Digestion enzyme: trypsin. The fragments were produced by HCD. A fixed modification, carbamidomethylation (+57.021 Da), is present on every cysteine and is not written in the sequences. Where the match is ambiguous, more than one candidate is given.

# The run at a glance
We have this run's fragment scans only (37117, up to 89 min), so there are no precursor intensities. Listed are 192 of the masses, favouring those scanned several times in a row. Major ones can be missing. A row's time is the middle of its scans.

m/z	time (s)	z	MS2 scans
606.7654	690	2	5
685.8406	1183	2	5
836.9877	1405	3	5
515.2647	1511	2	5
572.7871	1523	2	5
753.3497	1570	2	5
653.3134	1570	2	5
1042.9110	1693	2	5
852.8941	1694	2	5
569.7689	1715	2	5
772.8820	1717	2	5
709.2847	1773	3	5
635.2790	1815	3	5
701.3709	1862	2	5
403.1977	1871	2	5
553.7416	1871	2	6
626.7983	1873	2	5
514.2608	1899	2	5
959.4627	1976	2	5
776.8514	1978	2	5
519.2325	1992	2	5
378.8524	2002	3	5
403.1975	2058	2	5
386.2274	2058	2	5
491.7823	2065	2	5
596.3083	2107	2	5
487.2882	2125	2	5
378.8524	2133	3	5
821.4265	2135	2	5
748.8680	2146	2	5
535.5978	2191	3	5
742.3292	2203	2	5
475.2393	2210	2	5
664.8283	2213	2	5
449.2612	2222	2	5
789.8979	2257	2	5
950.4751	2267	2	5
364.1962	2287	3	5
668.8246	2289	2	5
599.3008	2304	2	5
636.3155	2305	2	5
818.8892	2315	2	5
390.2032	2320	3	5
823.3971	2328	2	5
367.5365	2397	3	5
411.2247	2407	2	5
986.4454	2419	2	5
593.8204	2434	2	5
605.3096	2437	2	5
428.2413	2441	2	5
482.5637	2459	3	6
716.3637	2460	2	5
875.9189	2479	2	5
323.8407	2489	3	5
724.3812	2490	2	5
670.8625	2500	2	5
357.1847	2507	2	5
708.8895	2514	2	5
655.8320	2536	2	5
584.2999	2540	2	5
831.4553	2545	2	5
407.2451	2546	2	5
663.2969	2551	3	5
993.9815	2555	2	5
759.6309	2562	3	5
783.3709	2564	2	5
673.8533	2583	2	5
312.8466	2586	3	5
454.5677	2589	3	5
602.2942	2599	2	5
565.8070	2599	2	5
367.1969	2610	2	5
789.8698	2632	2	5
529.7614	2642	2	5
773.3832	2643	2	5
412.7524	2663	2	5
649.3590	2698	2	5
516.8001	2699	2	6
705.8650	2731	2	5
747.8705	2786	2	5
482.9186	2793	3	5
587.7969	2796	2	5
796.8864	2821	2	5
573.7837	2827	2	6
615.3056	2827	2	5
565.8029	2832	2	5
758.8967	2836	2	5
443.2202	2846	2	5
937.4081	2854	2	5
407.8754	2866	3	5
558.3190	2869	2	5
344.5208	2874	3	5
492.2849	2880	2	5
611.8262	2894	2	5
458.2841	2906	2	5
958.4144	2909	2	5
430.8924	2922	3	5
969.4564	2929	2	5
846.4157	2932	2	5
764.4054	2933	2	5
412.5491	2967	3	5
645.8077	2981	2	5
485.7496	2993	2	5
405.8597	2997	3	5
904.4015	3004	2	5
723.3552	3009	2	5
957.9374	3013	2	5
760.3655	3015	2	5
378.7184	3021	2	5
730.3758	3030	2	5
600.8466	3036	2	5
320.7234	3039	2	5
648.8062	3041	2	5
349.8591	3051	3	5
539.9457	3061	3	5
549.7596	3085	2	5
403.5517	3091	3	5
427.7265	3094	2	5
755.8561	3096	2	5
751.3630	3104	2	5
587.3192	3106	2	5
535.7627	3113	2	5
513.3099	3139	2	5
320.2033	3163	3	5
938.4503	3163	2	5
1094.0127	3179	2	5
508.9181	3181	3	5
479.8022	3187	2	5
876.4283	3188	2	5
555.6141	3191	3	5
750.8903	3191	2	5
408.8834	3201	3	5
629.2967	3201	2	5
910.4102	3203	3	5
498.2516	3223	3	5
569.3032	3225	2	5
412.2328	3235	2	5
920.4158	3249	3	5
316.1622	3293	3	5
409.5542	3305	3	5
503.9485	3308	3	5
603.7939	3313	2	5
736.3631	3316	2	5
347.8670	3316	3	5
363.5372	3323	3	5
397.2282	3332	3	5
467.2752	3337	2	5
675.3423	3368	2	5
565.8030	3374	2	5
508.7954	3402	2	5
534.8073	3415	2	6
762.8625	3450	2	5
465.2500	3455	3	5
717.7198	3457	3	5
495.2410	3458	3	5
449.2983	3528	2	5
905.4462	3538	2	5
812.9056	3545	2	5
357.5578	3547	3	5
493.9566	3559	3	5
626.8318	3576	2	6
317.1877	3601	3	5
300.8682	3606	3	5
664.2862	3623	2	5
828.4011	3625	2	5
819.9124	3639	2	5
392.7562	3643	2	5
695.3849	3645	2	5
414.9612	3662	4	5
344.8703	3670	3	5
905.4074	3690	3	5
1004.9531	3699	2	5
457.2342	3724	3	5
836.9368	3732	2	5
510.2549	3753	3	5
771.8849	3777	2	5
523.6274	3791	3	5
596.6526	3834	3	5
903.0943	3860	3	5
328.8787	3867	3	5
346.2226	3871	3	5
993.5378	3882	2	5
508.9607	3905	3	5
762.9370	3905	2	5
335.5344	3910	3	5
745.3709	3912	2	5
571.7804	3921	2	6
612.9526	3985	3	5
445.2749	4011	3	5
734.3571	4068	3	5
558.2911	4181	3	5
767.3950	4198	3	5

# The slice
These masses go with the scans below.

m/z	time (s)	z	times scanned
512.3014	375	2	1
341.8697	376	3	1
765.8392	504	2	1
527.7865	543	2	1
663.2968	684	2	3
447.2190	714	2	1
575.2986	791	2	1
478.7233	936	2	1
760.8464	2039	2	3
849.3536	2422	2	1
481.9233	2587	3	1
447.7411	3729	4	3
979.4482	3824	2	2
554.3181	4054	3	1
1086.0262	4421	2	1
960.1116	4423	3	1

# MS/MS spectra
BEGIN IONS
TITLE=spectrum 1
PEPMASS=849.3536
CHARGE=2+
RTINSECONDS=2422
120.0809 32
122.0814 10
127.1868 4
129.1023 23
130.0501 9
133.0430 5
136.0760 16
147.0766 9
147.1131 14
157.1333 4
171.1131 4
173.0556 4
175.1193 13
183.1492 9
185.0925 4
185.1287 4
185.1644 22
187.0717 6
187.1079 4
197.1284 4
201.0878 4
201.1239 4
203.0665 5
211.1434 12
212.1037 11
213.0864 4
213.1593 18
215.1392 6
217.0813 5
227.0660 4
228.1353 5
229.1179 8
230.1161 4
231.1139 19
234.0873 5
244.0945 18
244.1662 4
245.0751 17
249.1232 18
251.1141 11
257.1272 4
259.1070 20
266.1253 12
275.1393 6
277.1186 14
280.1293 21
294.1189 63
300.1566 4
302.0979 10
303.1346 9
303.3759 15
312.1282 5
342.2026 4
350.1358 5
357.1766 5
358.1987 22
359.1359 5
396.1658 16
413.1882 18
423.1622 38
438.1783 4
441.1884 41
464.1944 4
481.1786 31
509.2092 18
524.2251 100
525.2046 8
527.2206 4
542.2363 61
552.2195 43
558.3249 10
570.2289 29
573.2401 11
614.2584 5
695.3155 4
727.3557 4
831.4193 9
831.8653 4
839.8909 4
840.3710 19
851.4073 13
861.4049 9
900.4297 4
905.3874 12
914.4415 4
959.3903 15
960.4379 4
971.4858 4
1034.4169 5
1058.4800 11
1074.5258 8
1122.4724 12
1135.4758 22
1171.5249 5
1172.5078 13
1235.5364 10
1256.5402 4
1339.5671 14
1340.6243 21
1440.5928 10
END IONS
Plausible peptides:
#1 CPTGFTEYQGSCYK	90%
Assignments:
147.1131,y1
614.2584,y5
905.3874,y7
1034.4169,y8
1135.4758,y9
1339.5671,y11
1440.5928,y12
359.1359,b3
129.1023,y1-H2O
509.2092,y8-NH3 2+
133.0430,a1
120.0809,imm. F
136.0760,imm. Y

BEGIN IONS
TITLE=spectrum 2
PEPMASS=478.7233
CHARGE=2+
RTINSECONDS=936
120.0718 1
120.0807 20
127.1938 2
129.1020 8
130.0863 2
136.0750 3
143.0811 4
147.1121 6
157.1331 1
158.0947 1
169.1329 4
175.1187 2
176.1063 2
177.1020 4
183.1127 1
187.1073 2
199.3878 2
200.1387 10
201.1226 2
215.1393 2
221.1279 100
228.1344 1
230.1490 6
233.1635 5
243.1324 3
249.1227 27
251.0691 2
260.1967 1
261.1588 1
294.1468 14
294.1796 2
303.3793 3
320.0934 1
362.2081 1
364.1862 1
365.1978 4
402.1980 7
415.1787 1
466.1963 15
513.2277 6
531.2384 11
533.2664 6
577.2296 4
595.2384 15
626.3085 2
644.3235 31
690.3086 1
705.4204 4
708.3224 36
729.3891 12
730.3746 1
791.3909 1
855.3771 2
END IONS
Plausible peptides:
#1 TFLEGDM(ox)K	99%
Assignments:
147.1121,y1
294.1468,y2
466.1963,y4
595.2384,y5
708.3224,y6
249.1227,b2
362.2081,b3
129.1020,y1-H2O
130.0863,y1-NH3
230.1490,y2-CH4SO
402.1980,y4-CH4SO
531.2384,y5-CH4SO
577.2296,y5-H2O
644.3235,y6-CH4SO
690.3086,y6-H2O
791.3909,y7-CH4SO
221.1279,a2
215.1393,LE-CO internal
233.1635,FL-CO internal
243.1324,LE internal
261.1588,FL internal
320.0934,GDM(ox) internal
415.1787,LEGD internal
120.0807,imm. F

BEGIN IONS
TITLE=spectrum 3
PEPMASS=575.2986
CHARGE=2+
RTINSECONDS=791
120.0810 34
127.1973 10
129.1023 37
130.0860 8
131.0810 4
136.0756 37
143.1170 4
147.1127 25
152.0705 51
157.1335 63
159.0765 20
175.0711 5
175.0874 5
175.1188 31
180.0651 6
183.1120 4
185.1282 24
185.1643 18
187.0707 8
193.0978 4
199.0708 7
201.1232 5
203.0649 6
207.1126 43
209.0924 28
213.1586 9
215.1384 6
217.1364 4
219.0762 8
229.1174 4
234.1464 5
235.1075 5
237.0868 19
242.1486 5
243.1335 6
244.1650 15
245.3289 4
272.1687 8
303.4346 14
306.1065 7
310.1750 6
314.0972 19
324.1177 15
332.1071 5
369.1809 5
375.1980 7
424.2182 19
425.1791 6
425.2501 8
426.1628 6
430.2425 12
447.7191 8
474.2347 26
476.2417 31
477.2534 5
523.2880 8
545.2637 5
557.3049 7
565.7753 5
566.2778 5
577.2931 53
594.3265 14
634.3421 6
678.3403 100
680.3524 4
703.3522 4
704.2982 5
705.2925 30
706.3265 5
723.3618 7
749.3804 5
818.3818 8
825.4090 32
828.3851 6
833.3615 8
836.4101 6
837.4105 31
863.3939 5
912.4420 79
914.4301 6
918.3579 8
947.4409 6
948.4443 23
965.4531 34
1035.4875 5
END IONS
Plausible peptides:
#1 ALQNEAVNYK	99%
Assignments:
147.1127,y1
310.1750,y2
424.2182,y3
523.2880,y4
594.3265,y5
723.3618,y6
837.4105,y7
965.4531,y8
185.1282,b2
129.1023,y1-H2O
130.0860,y1-NH3
577.2931,y5-NH3
948.4443,y8-NH3
474.2347,y8-H2O 2+
157.1335,a2
136.0756,imm. Y

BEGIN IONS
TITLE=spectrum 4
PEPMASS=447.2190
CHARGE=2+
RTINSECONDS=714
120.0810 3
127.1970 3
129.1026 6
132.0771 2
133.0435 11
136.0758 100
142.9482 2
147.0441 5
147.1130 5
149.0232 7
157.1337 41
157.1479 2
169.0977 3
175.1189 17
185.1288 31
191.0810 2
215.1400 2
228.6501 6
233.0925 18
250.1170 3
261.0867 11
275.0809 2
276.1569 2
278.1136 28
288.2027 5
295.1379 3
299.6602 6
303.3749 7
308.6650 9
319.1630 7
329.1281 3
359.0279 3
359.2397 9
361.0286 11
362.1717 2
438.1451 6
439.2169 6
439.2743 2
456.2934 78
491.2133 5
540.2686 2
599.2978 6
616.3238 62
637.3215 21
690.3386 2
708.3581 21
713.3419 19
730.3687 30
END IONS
Plausible peptides:
#1 YNCPALR	99%
Assignments:
175.1189,y1
288.2027,y2
359.2397,y3
456.2934,y4
228.6501,y4 2+
616.3238,y5
308.6650,y5 2+
730.3687,y6
278.1136,b2
438.1451,b3
599.2978,y5-NH3
713.3419,y6-NH3
261.0867,b2-NH3
250.1170,a2
157.1337,AL-CO internal
169.0977,PA internal
185.1288,AL internal
275.0809,NC internal
329.1281,CPA internal
133.0435,imm. C(cam)
136.0758,imm. Y

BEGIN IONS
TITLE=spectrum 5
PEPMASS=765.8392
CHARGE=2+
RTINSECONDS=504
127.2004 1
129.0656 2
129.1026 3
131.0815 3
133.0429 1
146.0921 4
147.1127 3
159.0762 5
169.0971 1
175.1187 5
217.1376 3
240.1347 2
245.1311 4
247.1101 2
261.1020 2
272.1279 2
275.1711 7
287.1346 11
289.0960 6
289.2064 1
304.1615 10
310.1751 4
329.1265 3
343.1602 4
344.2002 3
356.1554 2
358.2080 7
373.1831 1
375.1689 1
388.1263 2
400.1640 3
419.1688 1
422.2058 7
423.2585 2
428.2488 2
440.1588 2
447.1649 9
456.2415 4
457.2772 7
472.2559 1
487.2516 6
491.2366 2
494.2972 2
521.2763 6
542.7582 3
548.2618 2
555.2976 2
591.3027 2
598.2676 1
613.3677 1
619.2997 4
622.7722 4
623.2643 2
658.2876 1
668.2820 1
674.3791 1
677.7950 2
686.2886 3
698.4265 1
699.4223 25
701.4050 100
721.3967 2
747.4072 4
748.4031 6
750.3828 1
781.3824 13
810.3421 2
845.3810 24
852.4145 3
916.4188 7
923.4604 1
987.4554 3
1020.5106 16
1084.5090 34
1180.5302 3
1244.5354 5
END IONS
Plausible peptides:
#1 SAQCPAAPNM(ox)PDGAK	99%
Assignments:
147.1127,y1
275.1711,y3
487.2516,y5
845.3810,y8
916.4188,y9
987.4554,y10
1084.5090,y11
542.7582,y11 2+
1244.5354,y12
622.7722,y12 2+
159.0762,b2
287.1346,b3
447.1649,b4
686.2886,b7
129.1026,y1-H2O
781.3824,y8-CH4SO
852.4145,y9-CH4SO
923.4604,y10-CH4SO
1020.5106,y11-CH4SO
677.7950,y13-H2O 2+
668.2820,b7-H2O
131.0815,a2
419.1688,a4
240.1347,PAA internal
329.1265,CPA internal
400.1640,CPAA internal
598.2676,PAAPNM(ox) internal
133.0429,imm. C(cam)

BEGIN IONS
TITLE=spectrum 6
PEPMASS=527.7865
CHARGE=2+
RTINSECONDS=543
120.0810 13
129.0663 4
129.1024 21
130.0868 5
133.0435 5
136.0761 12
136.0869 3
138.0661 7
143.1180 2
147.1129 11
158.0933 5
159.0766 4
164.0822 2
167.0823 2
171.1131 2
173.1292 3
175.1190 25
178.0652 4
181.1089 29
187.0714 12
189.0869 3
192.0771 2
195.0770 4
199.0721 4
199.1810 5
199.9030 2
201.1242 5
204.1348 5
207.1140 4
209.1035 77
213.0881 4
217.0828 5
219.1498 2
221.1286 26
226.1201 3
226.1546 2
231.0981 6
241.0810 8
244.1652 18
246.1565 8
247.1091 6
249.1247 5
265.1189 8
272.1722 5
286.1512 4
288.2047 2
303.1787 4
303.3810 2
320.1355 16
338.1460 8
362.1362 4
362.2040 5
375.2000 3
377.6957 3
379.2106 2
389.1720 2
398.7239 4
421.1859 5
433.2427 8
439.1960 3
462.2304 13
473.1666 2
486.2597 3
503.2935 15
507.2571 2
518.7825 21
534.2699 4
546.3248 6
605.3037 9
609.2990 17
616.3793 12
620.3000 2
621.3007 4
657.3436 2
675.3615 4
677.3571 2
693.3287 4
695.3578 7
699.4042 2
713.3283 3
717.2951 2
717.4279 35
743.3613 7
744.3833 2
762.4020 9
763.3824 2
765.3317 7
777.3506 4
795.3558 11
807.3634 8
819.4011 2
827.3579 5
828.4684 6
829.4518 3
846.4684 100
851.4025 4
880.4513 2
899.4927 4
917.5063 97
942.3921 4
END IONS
Plausible peptides:
#1 HAETISLQR	99%
Assignments:
175.1190,y1
303.1787,y2
503.2935,y4
616.3793,y5
717.4279,y6
846.4684,y7
917.5063,y8
209.1035,b2
338.1460,b3
439.1960,b4
880.4513,b8
158.0933,y1-NH3
286.1512,y2-NH3
899.4927,y8-H2O
320.1355,b3-H2O
421.1859,b4-H2O
534.2699,b5-H2O
621.3007,b6-H2O
181.1089,a2
518.7825,parent-H2O 2+
173.1292,IS-CO internal
201.1242,IS internal
213.0881,ET-H2O internal
231.0981,ET internal

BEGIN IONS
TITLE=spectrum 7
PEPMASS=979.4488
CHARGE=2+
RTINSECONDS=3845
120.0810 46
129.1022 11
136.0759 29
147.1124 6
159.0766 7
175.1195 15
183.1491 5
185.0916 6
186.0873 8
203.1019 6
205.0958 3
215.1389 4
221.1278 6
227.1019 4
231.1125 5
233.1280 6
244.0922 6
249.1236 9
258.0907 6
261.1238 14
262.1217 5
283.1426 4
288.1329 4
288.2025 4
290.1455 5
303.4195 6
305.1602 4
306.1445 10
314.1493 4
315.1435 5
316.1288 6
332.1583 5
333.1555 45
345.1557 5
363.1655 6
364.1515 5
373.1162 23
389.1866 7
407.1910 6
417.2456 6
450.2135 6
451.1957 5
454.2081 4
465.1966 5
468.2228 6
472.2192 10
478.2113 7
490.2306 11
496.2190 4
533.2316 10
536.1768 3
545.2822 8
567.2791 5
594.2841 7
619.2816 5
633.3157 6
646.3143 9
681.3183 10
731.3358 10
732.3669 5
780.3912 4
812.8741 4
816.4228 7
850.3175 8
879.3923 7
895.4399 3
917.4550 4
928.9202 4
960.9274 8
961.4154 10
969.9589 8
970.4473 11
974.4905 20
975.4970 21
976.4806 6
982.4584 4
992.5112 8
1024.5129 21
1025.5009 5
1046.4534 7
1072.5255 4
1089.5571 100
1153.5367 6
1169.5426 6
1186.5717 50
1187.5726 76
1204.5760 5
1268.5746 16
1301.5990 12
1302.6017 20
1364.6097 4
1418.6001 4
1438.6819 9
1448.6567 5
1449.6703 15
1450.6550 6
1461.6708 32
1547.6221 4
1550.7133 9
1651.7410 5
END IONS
Plausible peptides:
#1 ADGFEGIDEPFVNYQEK	99%
Assignments:
147.1124,y1
567.2791,y4
681.3183,y5
780.3912,y6
1024.5129,y8
1268.5746,y10
1438.6819,y12
244.0922,b3
129.1022,y1-H2O
159.0766,a2
120.0810,imm. F
136.0759,imm. Y

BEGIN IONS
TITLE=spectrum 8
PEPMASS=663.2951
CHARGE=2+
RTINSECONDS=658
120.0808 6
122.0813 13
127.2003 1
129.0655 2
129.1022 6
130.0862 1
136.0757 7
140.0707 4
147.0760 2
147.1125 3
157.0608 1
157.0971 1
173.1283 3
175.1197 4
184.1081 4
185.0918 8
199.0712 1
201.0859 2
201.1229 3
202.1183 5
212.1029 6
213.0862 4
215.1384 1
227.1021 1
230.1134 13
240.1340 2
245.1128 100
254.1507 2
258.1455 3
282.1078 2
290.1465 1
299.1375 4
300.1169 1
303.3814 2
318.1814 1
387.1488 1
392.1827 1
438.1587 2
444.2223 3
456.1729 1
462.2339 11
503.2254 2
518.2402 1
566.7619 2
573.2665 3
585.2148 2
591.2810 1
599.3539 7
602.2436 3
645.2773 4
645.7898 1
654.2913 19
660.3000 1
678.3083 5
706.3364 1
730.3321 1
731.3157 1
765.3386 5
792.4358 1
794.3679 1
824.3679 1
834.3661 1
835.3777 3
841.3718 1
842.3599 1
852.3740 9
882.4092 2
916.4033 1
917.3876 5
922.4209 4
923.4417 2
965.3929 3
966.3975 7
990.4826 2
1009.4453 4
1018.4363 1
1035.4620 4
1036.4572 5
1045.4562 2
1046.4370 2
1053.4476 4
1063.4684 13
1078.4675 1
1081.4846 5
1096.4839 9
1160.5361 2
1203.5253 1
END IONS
Plausible peptides:
#1 QTSSSEKEGFPE	99%
Assignments:
245.1128,y2
392.1827,y3
706.3364,y6
835.3777,y7
922.4209,y8
1009.4453,y9
1096.4839,y10
230.1134,b2
1081.4846,b10
227.1021,y2-H2O
1078.4675,y10-H2O
212.1029,b2-H2O
213.0862,b2-NH3
299.1375,b3-H2O
300.1169,b3-NH3
387.1488,b4-NH3
602.2436,b6-H2O
730.3321,b7-H2O
731.3157,b7-NH3
916.4033,b9-H2O
917.3876,b9-NH3
1063.4684,b10-H2O
1160.5361,b11-H2O
202.1183,a2
654.2913,parent-H2O 2+
240.1340,EK-H2O internal
258.1455,EK internal
462.2339,KEGF internal
120.0808,imm. F

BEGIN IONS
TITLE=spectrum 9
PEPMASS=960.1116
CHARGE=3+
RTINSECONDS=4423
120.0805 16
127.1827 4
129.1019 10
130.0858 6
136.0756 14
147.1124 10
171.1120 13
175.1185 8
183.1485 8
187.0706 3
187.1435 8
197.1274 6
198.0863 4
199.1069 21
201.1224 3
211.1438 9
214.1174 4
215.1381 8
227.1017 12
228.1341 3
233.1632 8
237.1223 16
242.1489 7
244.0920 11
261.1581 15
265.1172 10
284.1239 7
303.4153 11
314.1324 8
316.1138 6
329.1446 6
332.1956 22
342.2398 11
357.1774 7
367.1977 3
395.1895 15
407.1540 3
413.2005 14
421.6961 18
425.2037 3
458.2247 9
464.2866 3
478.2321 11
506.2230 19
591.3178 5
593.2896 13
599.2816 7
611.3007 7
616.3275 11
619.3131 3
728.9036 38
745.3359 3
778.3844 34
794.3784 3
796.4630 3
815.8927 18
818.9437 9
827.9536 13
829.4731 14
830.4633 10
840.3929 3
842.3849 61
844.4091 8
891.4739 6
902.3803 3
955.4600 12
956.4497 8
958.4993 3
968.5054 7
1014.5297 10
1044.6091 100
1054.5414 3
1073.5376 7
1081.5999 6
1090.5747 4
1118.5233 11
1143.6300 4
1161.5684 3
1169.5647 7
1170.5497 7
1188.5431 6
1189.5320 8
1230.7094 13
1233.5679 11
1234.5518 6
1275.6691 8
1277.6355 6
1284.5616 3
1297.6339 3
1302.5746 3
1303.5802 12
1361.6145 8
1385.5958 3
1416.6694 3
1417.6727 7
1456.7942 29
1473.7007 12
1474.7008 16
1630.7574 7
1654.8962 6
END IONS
Plausible peptides:
#1 GSAPDSTTGQEGTITLQDYLPEM(ox)FFR as its M+1 isotope	90%
Assignments:
175.1185,y1
745.3359,y5
842.3849,y6
421.6961,y6 2+
955.4600,y7
478.2321,y7 2+
1118.5233,y8
1233.5679,y9
1361.6145,y10
1474.7008,y11
902.3803,b10
1302.5746,b14
778.3844,y6-CH4SO
891.4739,y7-CH4SO
1169.5647,y9-CH4SO
198.0863,b3-H2O
1284.5616,b14-H2O
120.0805,imm. F
136.0756,imm. Y
1303.5802,b14 M+1

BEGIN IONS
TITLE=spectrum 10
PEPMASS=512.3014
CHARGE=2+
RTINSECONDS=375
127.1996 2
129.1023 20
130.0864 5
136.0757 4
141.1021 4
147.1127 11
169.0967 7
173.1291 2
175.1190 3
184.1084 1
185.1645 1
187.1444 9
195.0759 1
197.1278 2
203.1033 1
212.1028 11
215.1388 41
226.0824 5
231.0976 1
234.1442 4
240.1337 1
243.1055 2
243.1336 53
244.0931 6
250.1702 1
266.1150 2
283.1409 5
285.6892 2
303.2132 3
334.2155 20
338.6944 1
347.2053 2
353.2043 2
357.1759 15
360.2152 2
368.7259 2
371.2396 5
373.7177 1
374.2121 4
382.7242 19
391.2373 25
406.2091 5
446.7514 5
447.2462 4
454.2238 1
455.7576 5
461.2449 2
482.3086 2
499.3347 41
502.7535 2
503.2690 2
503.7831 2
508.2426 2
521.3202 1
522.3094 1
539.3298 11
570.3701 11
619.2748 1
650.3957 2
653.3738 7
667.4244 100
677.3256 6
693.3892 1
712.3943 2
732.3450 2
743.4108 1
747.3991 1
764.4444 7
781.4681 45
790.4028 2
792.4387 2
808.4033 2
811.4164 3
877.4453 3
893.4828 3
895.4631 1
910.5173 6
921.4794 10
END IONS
Plausible peptides:
#1 LENPAPVRK	99%
Assignments:
147.1127,y1
303.2132,y2
499.3347,y4
250.1702,y4 2+
570.3701,y5
285.6892,y5 2+
667.4244,y6
334.2155,y6 2+
781.4681,y7
391.2373,y7 2+
910.5173,y8
455.7576,y8 2+
243.1336,b2
357.1759,b3
454.2238,b4
129.1023,y1-H2O
130.0864,y1-NH3
482.3086,y4-NH3
650.3957,y6-NH3
764.4444,y7-NH3
382.7242,y7-NH3 2+
893.4828,y8-NH3
446.7514,y8-H2O 2+
447.2462,y8-NH3 2+
508.2426,b5-NH3
215.1388,a2
503.7831,parent-NH3 2+
141.1021,PA-CO internal
169.0967,PA internal
184.1084,NP-CO internal
197.1278,PV internal
212.1028,NP internal
226.0824,EN-H2O internal
244.0931,EN internal
283.1409,NPA internal
521.3202,PAPVR internal

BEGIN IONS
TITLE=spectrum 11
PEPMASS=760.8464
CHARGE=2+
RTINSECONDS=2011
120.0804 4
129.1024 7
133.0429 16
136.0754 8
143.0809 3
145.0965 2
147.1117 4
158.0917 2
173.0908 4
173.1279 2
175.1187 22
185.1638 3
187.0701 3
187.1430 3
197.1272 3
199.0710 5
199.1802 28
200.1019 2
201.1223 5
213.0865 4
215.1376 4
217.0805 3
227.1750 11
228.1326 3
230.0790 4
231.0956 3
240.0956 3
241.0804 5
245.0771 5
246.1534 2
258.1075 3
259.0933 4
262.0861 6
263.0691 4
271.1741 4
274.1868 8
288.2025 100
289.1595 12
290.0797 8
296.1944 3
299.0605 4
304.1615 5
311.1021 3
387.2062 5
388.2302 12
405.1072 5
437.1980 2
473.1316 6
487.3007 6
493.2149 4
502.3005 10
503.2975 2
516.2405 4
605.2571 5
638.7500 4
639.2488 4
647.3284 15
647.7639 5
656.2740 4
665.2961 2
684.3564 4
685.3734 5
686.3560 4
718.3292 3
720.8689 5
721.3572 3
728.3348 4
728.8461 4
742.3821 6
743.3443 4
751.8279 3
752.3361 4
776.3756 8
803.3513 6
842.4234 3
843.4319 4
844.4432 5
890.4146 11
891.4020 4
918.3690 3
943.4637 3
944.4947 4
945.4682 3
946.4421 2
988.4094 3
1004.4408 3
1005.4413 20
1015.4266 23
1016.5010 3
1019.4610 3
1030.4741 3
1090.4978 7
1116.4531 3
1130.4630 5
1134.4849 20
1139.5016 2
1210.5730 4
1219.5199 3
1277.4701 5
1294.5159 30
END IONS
Plausible peptides:
#1 LICEDNECVVNR	99%
Assignments:
175.1187,y1
289.1595,y2
388.2302,y3
487.3007,y4
647.3284,y5
776.3756,y6
890.4146,y7
1005.4413,y8
1134.4849,y9
1294.5159,y10
647.7639,y10 2+
227.1750,b2
387.2062,b3
158.0917,y1-NH3
437.1980,y7-NH3 2+
988.4094,y8-NH3
638.7500,y10-H2O 2+
639.2488,y10-NH3 2+
199.1802,a2
752.3361,parent-NH3 2+
405.1072,CED internal
133.0429,imm. C(cam)

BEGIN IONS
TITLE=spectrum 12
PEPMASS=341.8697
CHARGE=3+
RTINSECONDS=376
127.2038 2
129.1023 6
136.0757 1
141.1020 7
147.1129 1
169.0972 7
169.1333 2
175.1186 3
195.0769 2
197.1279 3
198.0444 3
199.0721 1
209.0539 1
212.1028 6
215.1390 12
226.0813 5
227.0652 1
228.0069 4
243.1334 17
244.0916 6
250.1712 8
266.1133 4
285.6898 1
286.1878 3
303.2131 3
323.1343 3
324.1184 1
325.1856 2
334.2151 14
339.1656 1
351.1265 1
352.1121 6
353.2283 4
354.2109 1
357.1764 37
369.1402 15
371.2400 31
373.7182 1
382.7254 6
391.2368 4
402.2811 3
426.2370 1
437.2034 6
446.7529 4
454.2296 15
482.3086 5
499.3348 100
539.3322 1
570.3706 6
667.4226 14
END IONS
The same neutral mass as scan 10, in a different charge state and at about the same time. The peaks in common include that scan's y2, y4, y4 2+, y5, y5 2+, y6, y6 2+ and y7 2+.
Plausible peptides:
#1 LENPAPVRK	99%
Assignments:
147.1129,y1
303.2131,y2
402.2811,y3
499.3348,y4
250.1712,y4 2+
570.3706,y5
285.6898,y5 2+
667.4226,y6
334.2151,y6 2+
391.2368,y7 2+
243.1334,b2
357.1764,b3
454.2296,b4
129.1023,y1-H2O
286.1878,y2-NH3
482.3086,y4-NH3
382.7254,y7-NH3 2+
446.7529,y8-H2O 2+
339.1656,b3-H2O
437.2034,b4-NH3
215.1390,a2
426.2370,a4
141.1020,PA-CO internal
169.0972,PA internal
169.1333,PV-CO internal
197.1279,PV internal
212.1028,NP internal
226.0813,EN-H2O internal
244.0916,EN internal
353.2283,PVR internal

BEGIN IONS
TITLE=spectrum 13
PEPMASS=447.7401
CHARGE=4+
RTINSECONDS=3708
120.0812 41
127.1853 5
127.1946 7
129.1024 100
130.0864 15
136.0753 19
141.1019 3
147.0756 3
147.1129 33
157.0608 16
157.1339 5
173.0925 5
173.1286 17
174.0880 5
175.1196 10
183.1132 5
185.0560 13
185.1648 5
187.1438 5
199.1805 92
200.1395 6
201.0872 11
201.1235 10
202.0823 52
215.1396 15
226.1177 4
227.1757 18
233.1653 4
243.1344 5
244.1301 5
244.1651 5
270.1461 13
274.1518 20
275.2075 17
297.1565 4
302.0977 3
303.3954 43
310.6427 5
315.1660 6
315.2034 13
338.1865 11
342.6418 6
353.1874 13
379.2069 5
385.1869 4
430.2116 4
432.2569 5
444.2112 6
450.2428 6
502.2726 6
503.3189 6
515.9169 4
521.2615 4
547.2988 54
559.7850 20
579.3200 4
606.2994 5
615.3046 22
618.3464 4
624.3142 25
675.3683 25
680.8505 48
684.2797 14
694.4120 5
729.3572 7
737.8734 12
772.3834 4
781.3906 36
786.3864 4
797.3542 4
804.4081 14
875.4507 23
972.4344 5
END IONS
Plausible peptides:
#1 IISNLEDKAEGDEVKK	99%
Assignments:
147.1129,y1
275.2075,y2
503.3189,y4
618.3464,y5
675.3683,y6
338.1865,y6 2+
804.4081,y7
875.4507,y8
502.2726,y9 2+
559.7850,y10 2+
624.3142,y11 2+
680.8505,y12 2+
737.8734,y13 2+
781.3906,y14 2+
521.2615,y14 3+
227.1757,b2
129.1024,y1-H2O
130.0864,y1-NH3
615.3046,y11-H2O 2+
729.3572,y13-NH3 2+
772.3834,y14-H2O 2+
199.1805,a2
173.0925,AE-CO internal
173.1286,IS-CO internal
174.0880,SN-CO internal
183.1132,IS-H2O internal
200.1395,KA internal
201.0872,AE internal
201.1235,IS internal
202.0823,SN internal
215.1396,LE-CO internal
243.1344,LE internal
244.1301,DK internal
297.1565,ISN-H2O internal
302.0977,EGD internal
315.1660,ISN internal
444.2112,SNLE internal

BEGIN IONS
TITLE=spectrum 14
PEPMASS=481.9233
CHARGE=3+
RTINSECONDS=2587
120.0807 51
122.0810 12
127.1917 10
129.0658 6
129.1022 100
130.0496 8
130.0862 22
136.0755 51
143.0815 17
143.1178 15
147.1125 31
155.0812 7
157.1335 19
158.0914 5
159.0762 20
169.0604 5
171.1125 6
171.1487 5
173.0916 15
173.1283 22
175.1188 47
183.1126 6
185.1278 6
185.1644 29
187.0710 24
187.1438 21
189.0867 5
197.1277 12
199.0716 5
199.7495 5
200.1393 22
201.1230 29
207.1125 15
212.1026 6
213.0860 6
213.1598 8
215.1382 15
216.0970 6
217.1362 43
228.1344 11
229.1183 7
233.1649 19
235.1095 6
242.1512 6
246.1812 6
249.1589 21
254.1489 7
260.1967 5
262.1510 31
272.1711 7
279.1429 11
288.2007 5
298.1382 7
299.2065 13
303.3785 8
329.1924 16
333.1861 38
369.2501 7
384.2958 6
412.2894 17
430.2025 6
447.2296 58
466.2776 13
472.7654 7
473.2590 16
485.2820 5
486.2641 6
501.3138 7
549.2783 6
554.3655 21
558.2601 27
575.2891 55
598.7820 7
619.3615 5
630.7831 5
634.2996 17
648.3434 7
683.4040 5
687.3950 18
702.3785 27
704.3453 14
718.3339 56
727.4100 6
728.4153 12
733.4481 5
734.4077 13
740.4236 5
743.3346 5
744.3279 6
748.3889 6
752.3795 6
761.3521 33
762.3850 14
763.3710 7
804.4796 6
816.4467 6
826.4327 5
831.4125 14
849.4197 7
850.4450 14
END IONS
Plausible peptides:
#1 AKVIAAEGEQNASR	99%
Assignments:
175.1188,y1
262.1510,y2
333.1861,y3
447.2296,y4
575.2891,y5
761.3521,y7
200.1393,b2
299.2065,b3
412.2894,b4
554.3655,b6
683.4040,b7
740.4236,b8
158.0914,y1-NH3
430.2025,y4-NH3
558.2601,y5-NH3
279.1429,y5-H2O 2+
743.3346,y7-H2O
744.3279,y7-NH3
183.1126,b2-NH3
233.1649,b5-H2O 2+
384.2958,a4

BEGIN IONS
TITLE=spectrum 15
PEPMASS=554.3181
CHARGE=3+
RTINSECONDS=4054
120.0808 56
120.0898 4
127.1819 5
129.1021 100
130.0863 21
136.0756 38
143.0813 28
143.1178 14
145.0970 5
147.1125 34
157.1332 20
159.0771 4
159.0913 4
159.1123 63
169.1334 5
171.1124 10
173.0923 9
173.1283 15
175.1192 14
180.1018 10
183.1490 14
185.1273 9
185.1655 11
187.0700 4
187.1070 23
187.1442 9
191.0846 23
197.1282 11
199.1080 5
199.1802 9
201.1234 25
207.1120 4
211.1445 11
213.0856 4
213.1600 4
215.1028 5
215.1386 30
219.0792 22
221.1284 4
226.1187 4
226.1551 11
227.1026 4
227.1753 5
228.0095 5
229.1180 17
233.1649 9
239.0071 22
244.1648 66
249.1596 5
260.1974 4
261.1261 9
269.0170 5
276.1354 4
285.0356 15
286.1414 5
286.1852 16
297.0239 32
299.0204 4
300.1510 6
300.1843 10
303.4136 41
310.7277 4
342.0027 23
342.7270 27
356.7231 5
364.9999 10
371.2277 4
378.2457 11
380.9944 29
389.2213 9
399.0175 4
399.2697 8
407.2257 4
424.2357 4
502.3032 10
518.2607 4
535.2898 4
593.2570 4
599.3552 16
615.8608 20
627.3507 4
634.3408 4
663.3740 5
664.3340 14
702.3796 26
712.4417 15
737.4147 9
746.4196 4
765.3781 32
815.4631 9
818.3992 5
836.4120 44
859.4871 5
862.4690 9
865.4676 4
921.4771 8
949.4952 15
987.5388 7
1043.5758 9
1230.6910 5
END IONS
Plausible peptides:
#1 IM(ox)KIPIIATEQYPK	99%
Assignments:
147.1125,y1
244.1648,y2
407.2257,y3
535.2898,y4
664.3340,y5
765.3781,y6
836.4120,y7
949.4952,y8
261.1261,b2
389.2213,b3
502.3032,b4
599.3552,b5
300.1843,b5 2+
712.4417,b6
356.7231,b6 2+
129.1021,y1-H2O
130.0863,y1-NH3
226.1551,y2-H2O
518.2607,y4-NH3
818.3992,y7-H2O
197.1282,b2-CH4SO
136.0756,imm. Y

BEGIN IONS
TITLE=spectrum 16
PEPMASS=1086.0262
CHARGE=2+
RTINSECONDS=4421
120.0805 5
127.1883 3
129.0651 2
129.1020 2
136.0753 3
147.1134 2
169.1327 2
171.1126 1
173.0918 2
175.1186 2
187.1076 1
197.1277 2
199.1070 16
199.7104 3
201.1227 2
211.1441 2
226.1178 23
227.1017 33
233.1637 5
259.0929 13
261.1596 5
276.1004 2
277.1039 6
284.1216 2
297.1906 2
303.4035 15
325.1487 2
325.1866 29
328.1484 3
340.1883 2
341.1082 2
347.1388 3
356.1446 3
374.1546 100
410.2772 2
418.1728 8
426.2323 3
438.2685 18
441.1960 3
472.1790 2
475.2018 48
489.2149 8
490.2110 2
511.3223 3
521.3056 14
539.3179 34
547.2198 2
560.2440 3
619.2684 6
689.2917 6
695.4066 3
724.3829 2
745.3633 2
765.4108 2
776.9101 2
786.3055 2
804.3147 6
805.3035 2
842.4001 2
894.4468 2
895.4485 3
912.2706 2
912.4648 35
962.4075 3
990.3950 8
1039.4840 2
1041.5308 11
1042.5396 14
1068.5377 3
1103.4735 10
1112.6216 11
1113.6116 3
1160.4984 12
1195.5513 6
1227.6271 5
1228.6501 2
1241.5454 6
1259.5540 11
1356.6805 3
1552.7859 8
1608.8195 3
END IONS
Plausible peptides:
#1 AAM(ox)QAAEDWLGVPQVITPEE	99%
Assignments:
277.1039,y2
374.1546,y3
475.2018,y4
912.4648,y8
1068.5377,y10
418.1728,b4
489.2149,b5
560.2440,b6
689.2917,b7
804.3147,b8
990.3950,b9
1103.4735,b10
1160.4984,b11
1259.5540,b12
259.0929,y2-H2O
356.1446,y3-H2O
894.4468,y8-H2O
895.4485,y8-NH3
226.1178,b3-CH4SO
472.1790,b5-NH3
786.3055,b8-H2O
1039.4840,b10-CH4SO
1241.5454,b12-H2O
169.1327,VP-CO internal
171.1126,LG internal
197.1277,VP internal
199.1070,TP internal
227.1017,PE internal
276.1004,M(ox)Q internal
325.1866,VPQ internal
328.1484,TPE internal
347.1388,AM(ox)Q internal
438.2685,PQVI internal
539.3179,PQVIT internal

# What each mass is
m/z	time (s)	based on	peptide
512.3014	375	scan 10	LENPAPVRK
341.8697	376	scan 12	LENPAPVRK
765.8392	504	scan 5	SAQCPAAPNM(ox)PDGAK
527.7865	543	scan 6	HAETISLQR
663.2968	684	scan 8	QTSSSEKEGFPE
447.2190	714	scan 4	YNCPALR
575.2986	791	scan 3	ALQNEAVNYK
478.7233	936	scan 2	TFLEGDM(ox)K
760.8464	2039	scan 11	LICEDNECVVNR
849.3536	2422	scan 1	CPTGFTEYQGSCYK
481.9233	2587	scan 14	AKVIAAEGEQNASR
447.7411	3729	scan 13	IISNLEDKAEGDEVKK
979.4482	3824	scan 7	ADGFEGIDEPFVNYQEK
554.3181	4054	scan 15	IM(ox)KIPIIATEQYPK
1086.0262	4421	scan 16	AAM(ox)QAAEDWLGVPQVITPEE
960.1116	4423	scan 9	GSAPDSTTGQEGTITLQDYLPEM(ox)FFR as its M+1 isotope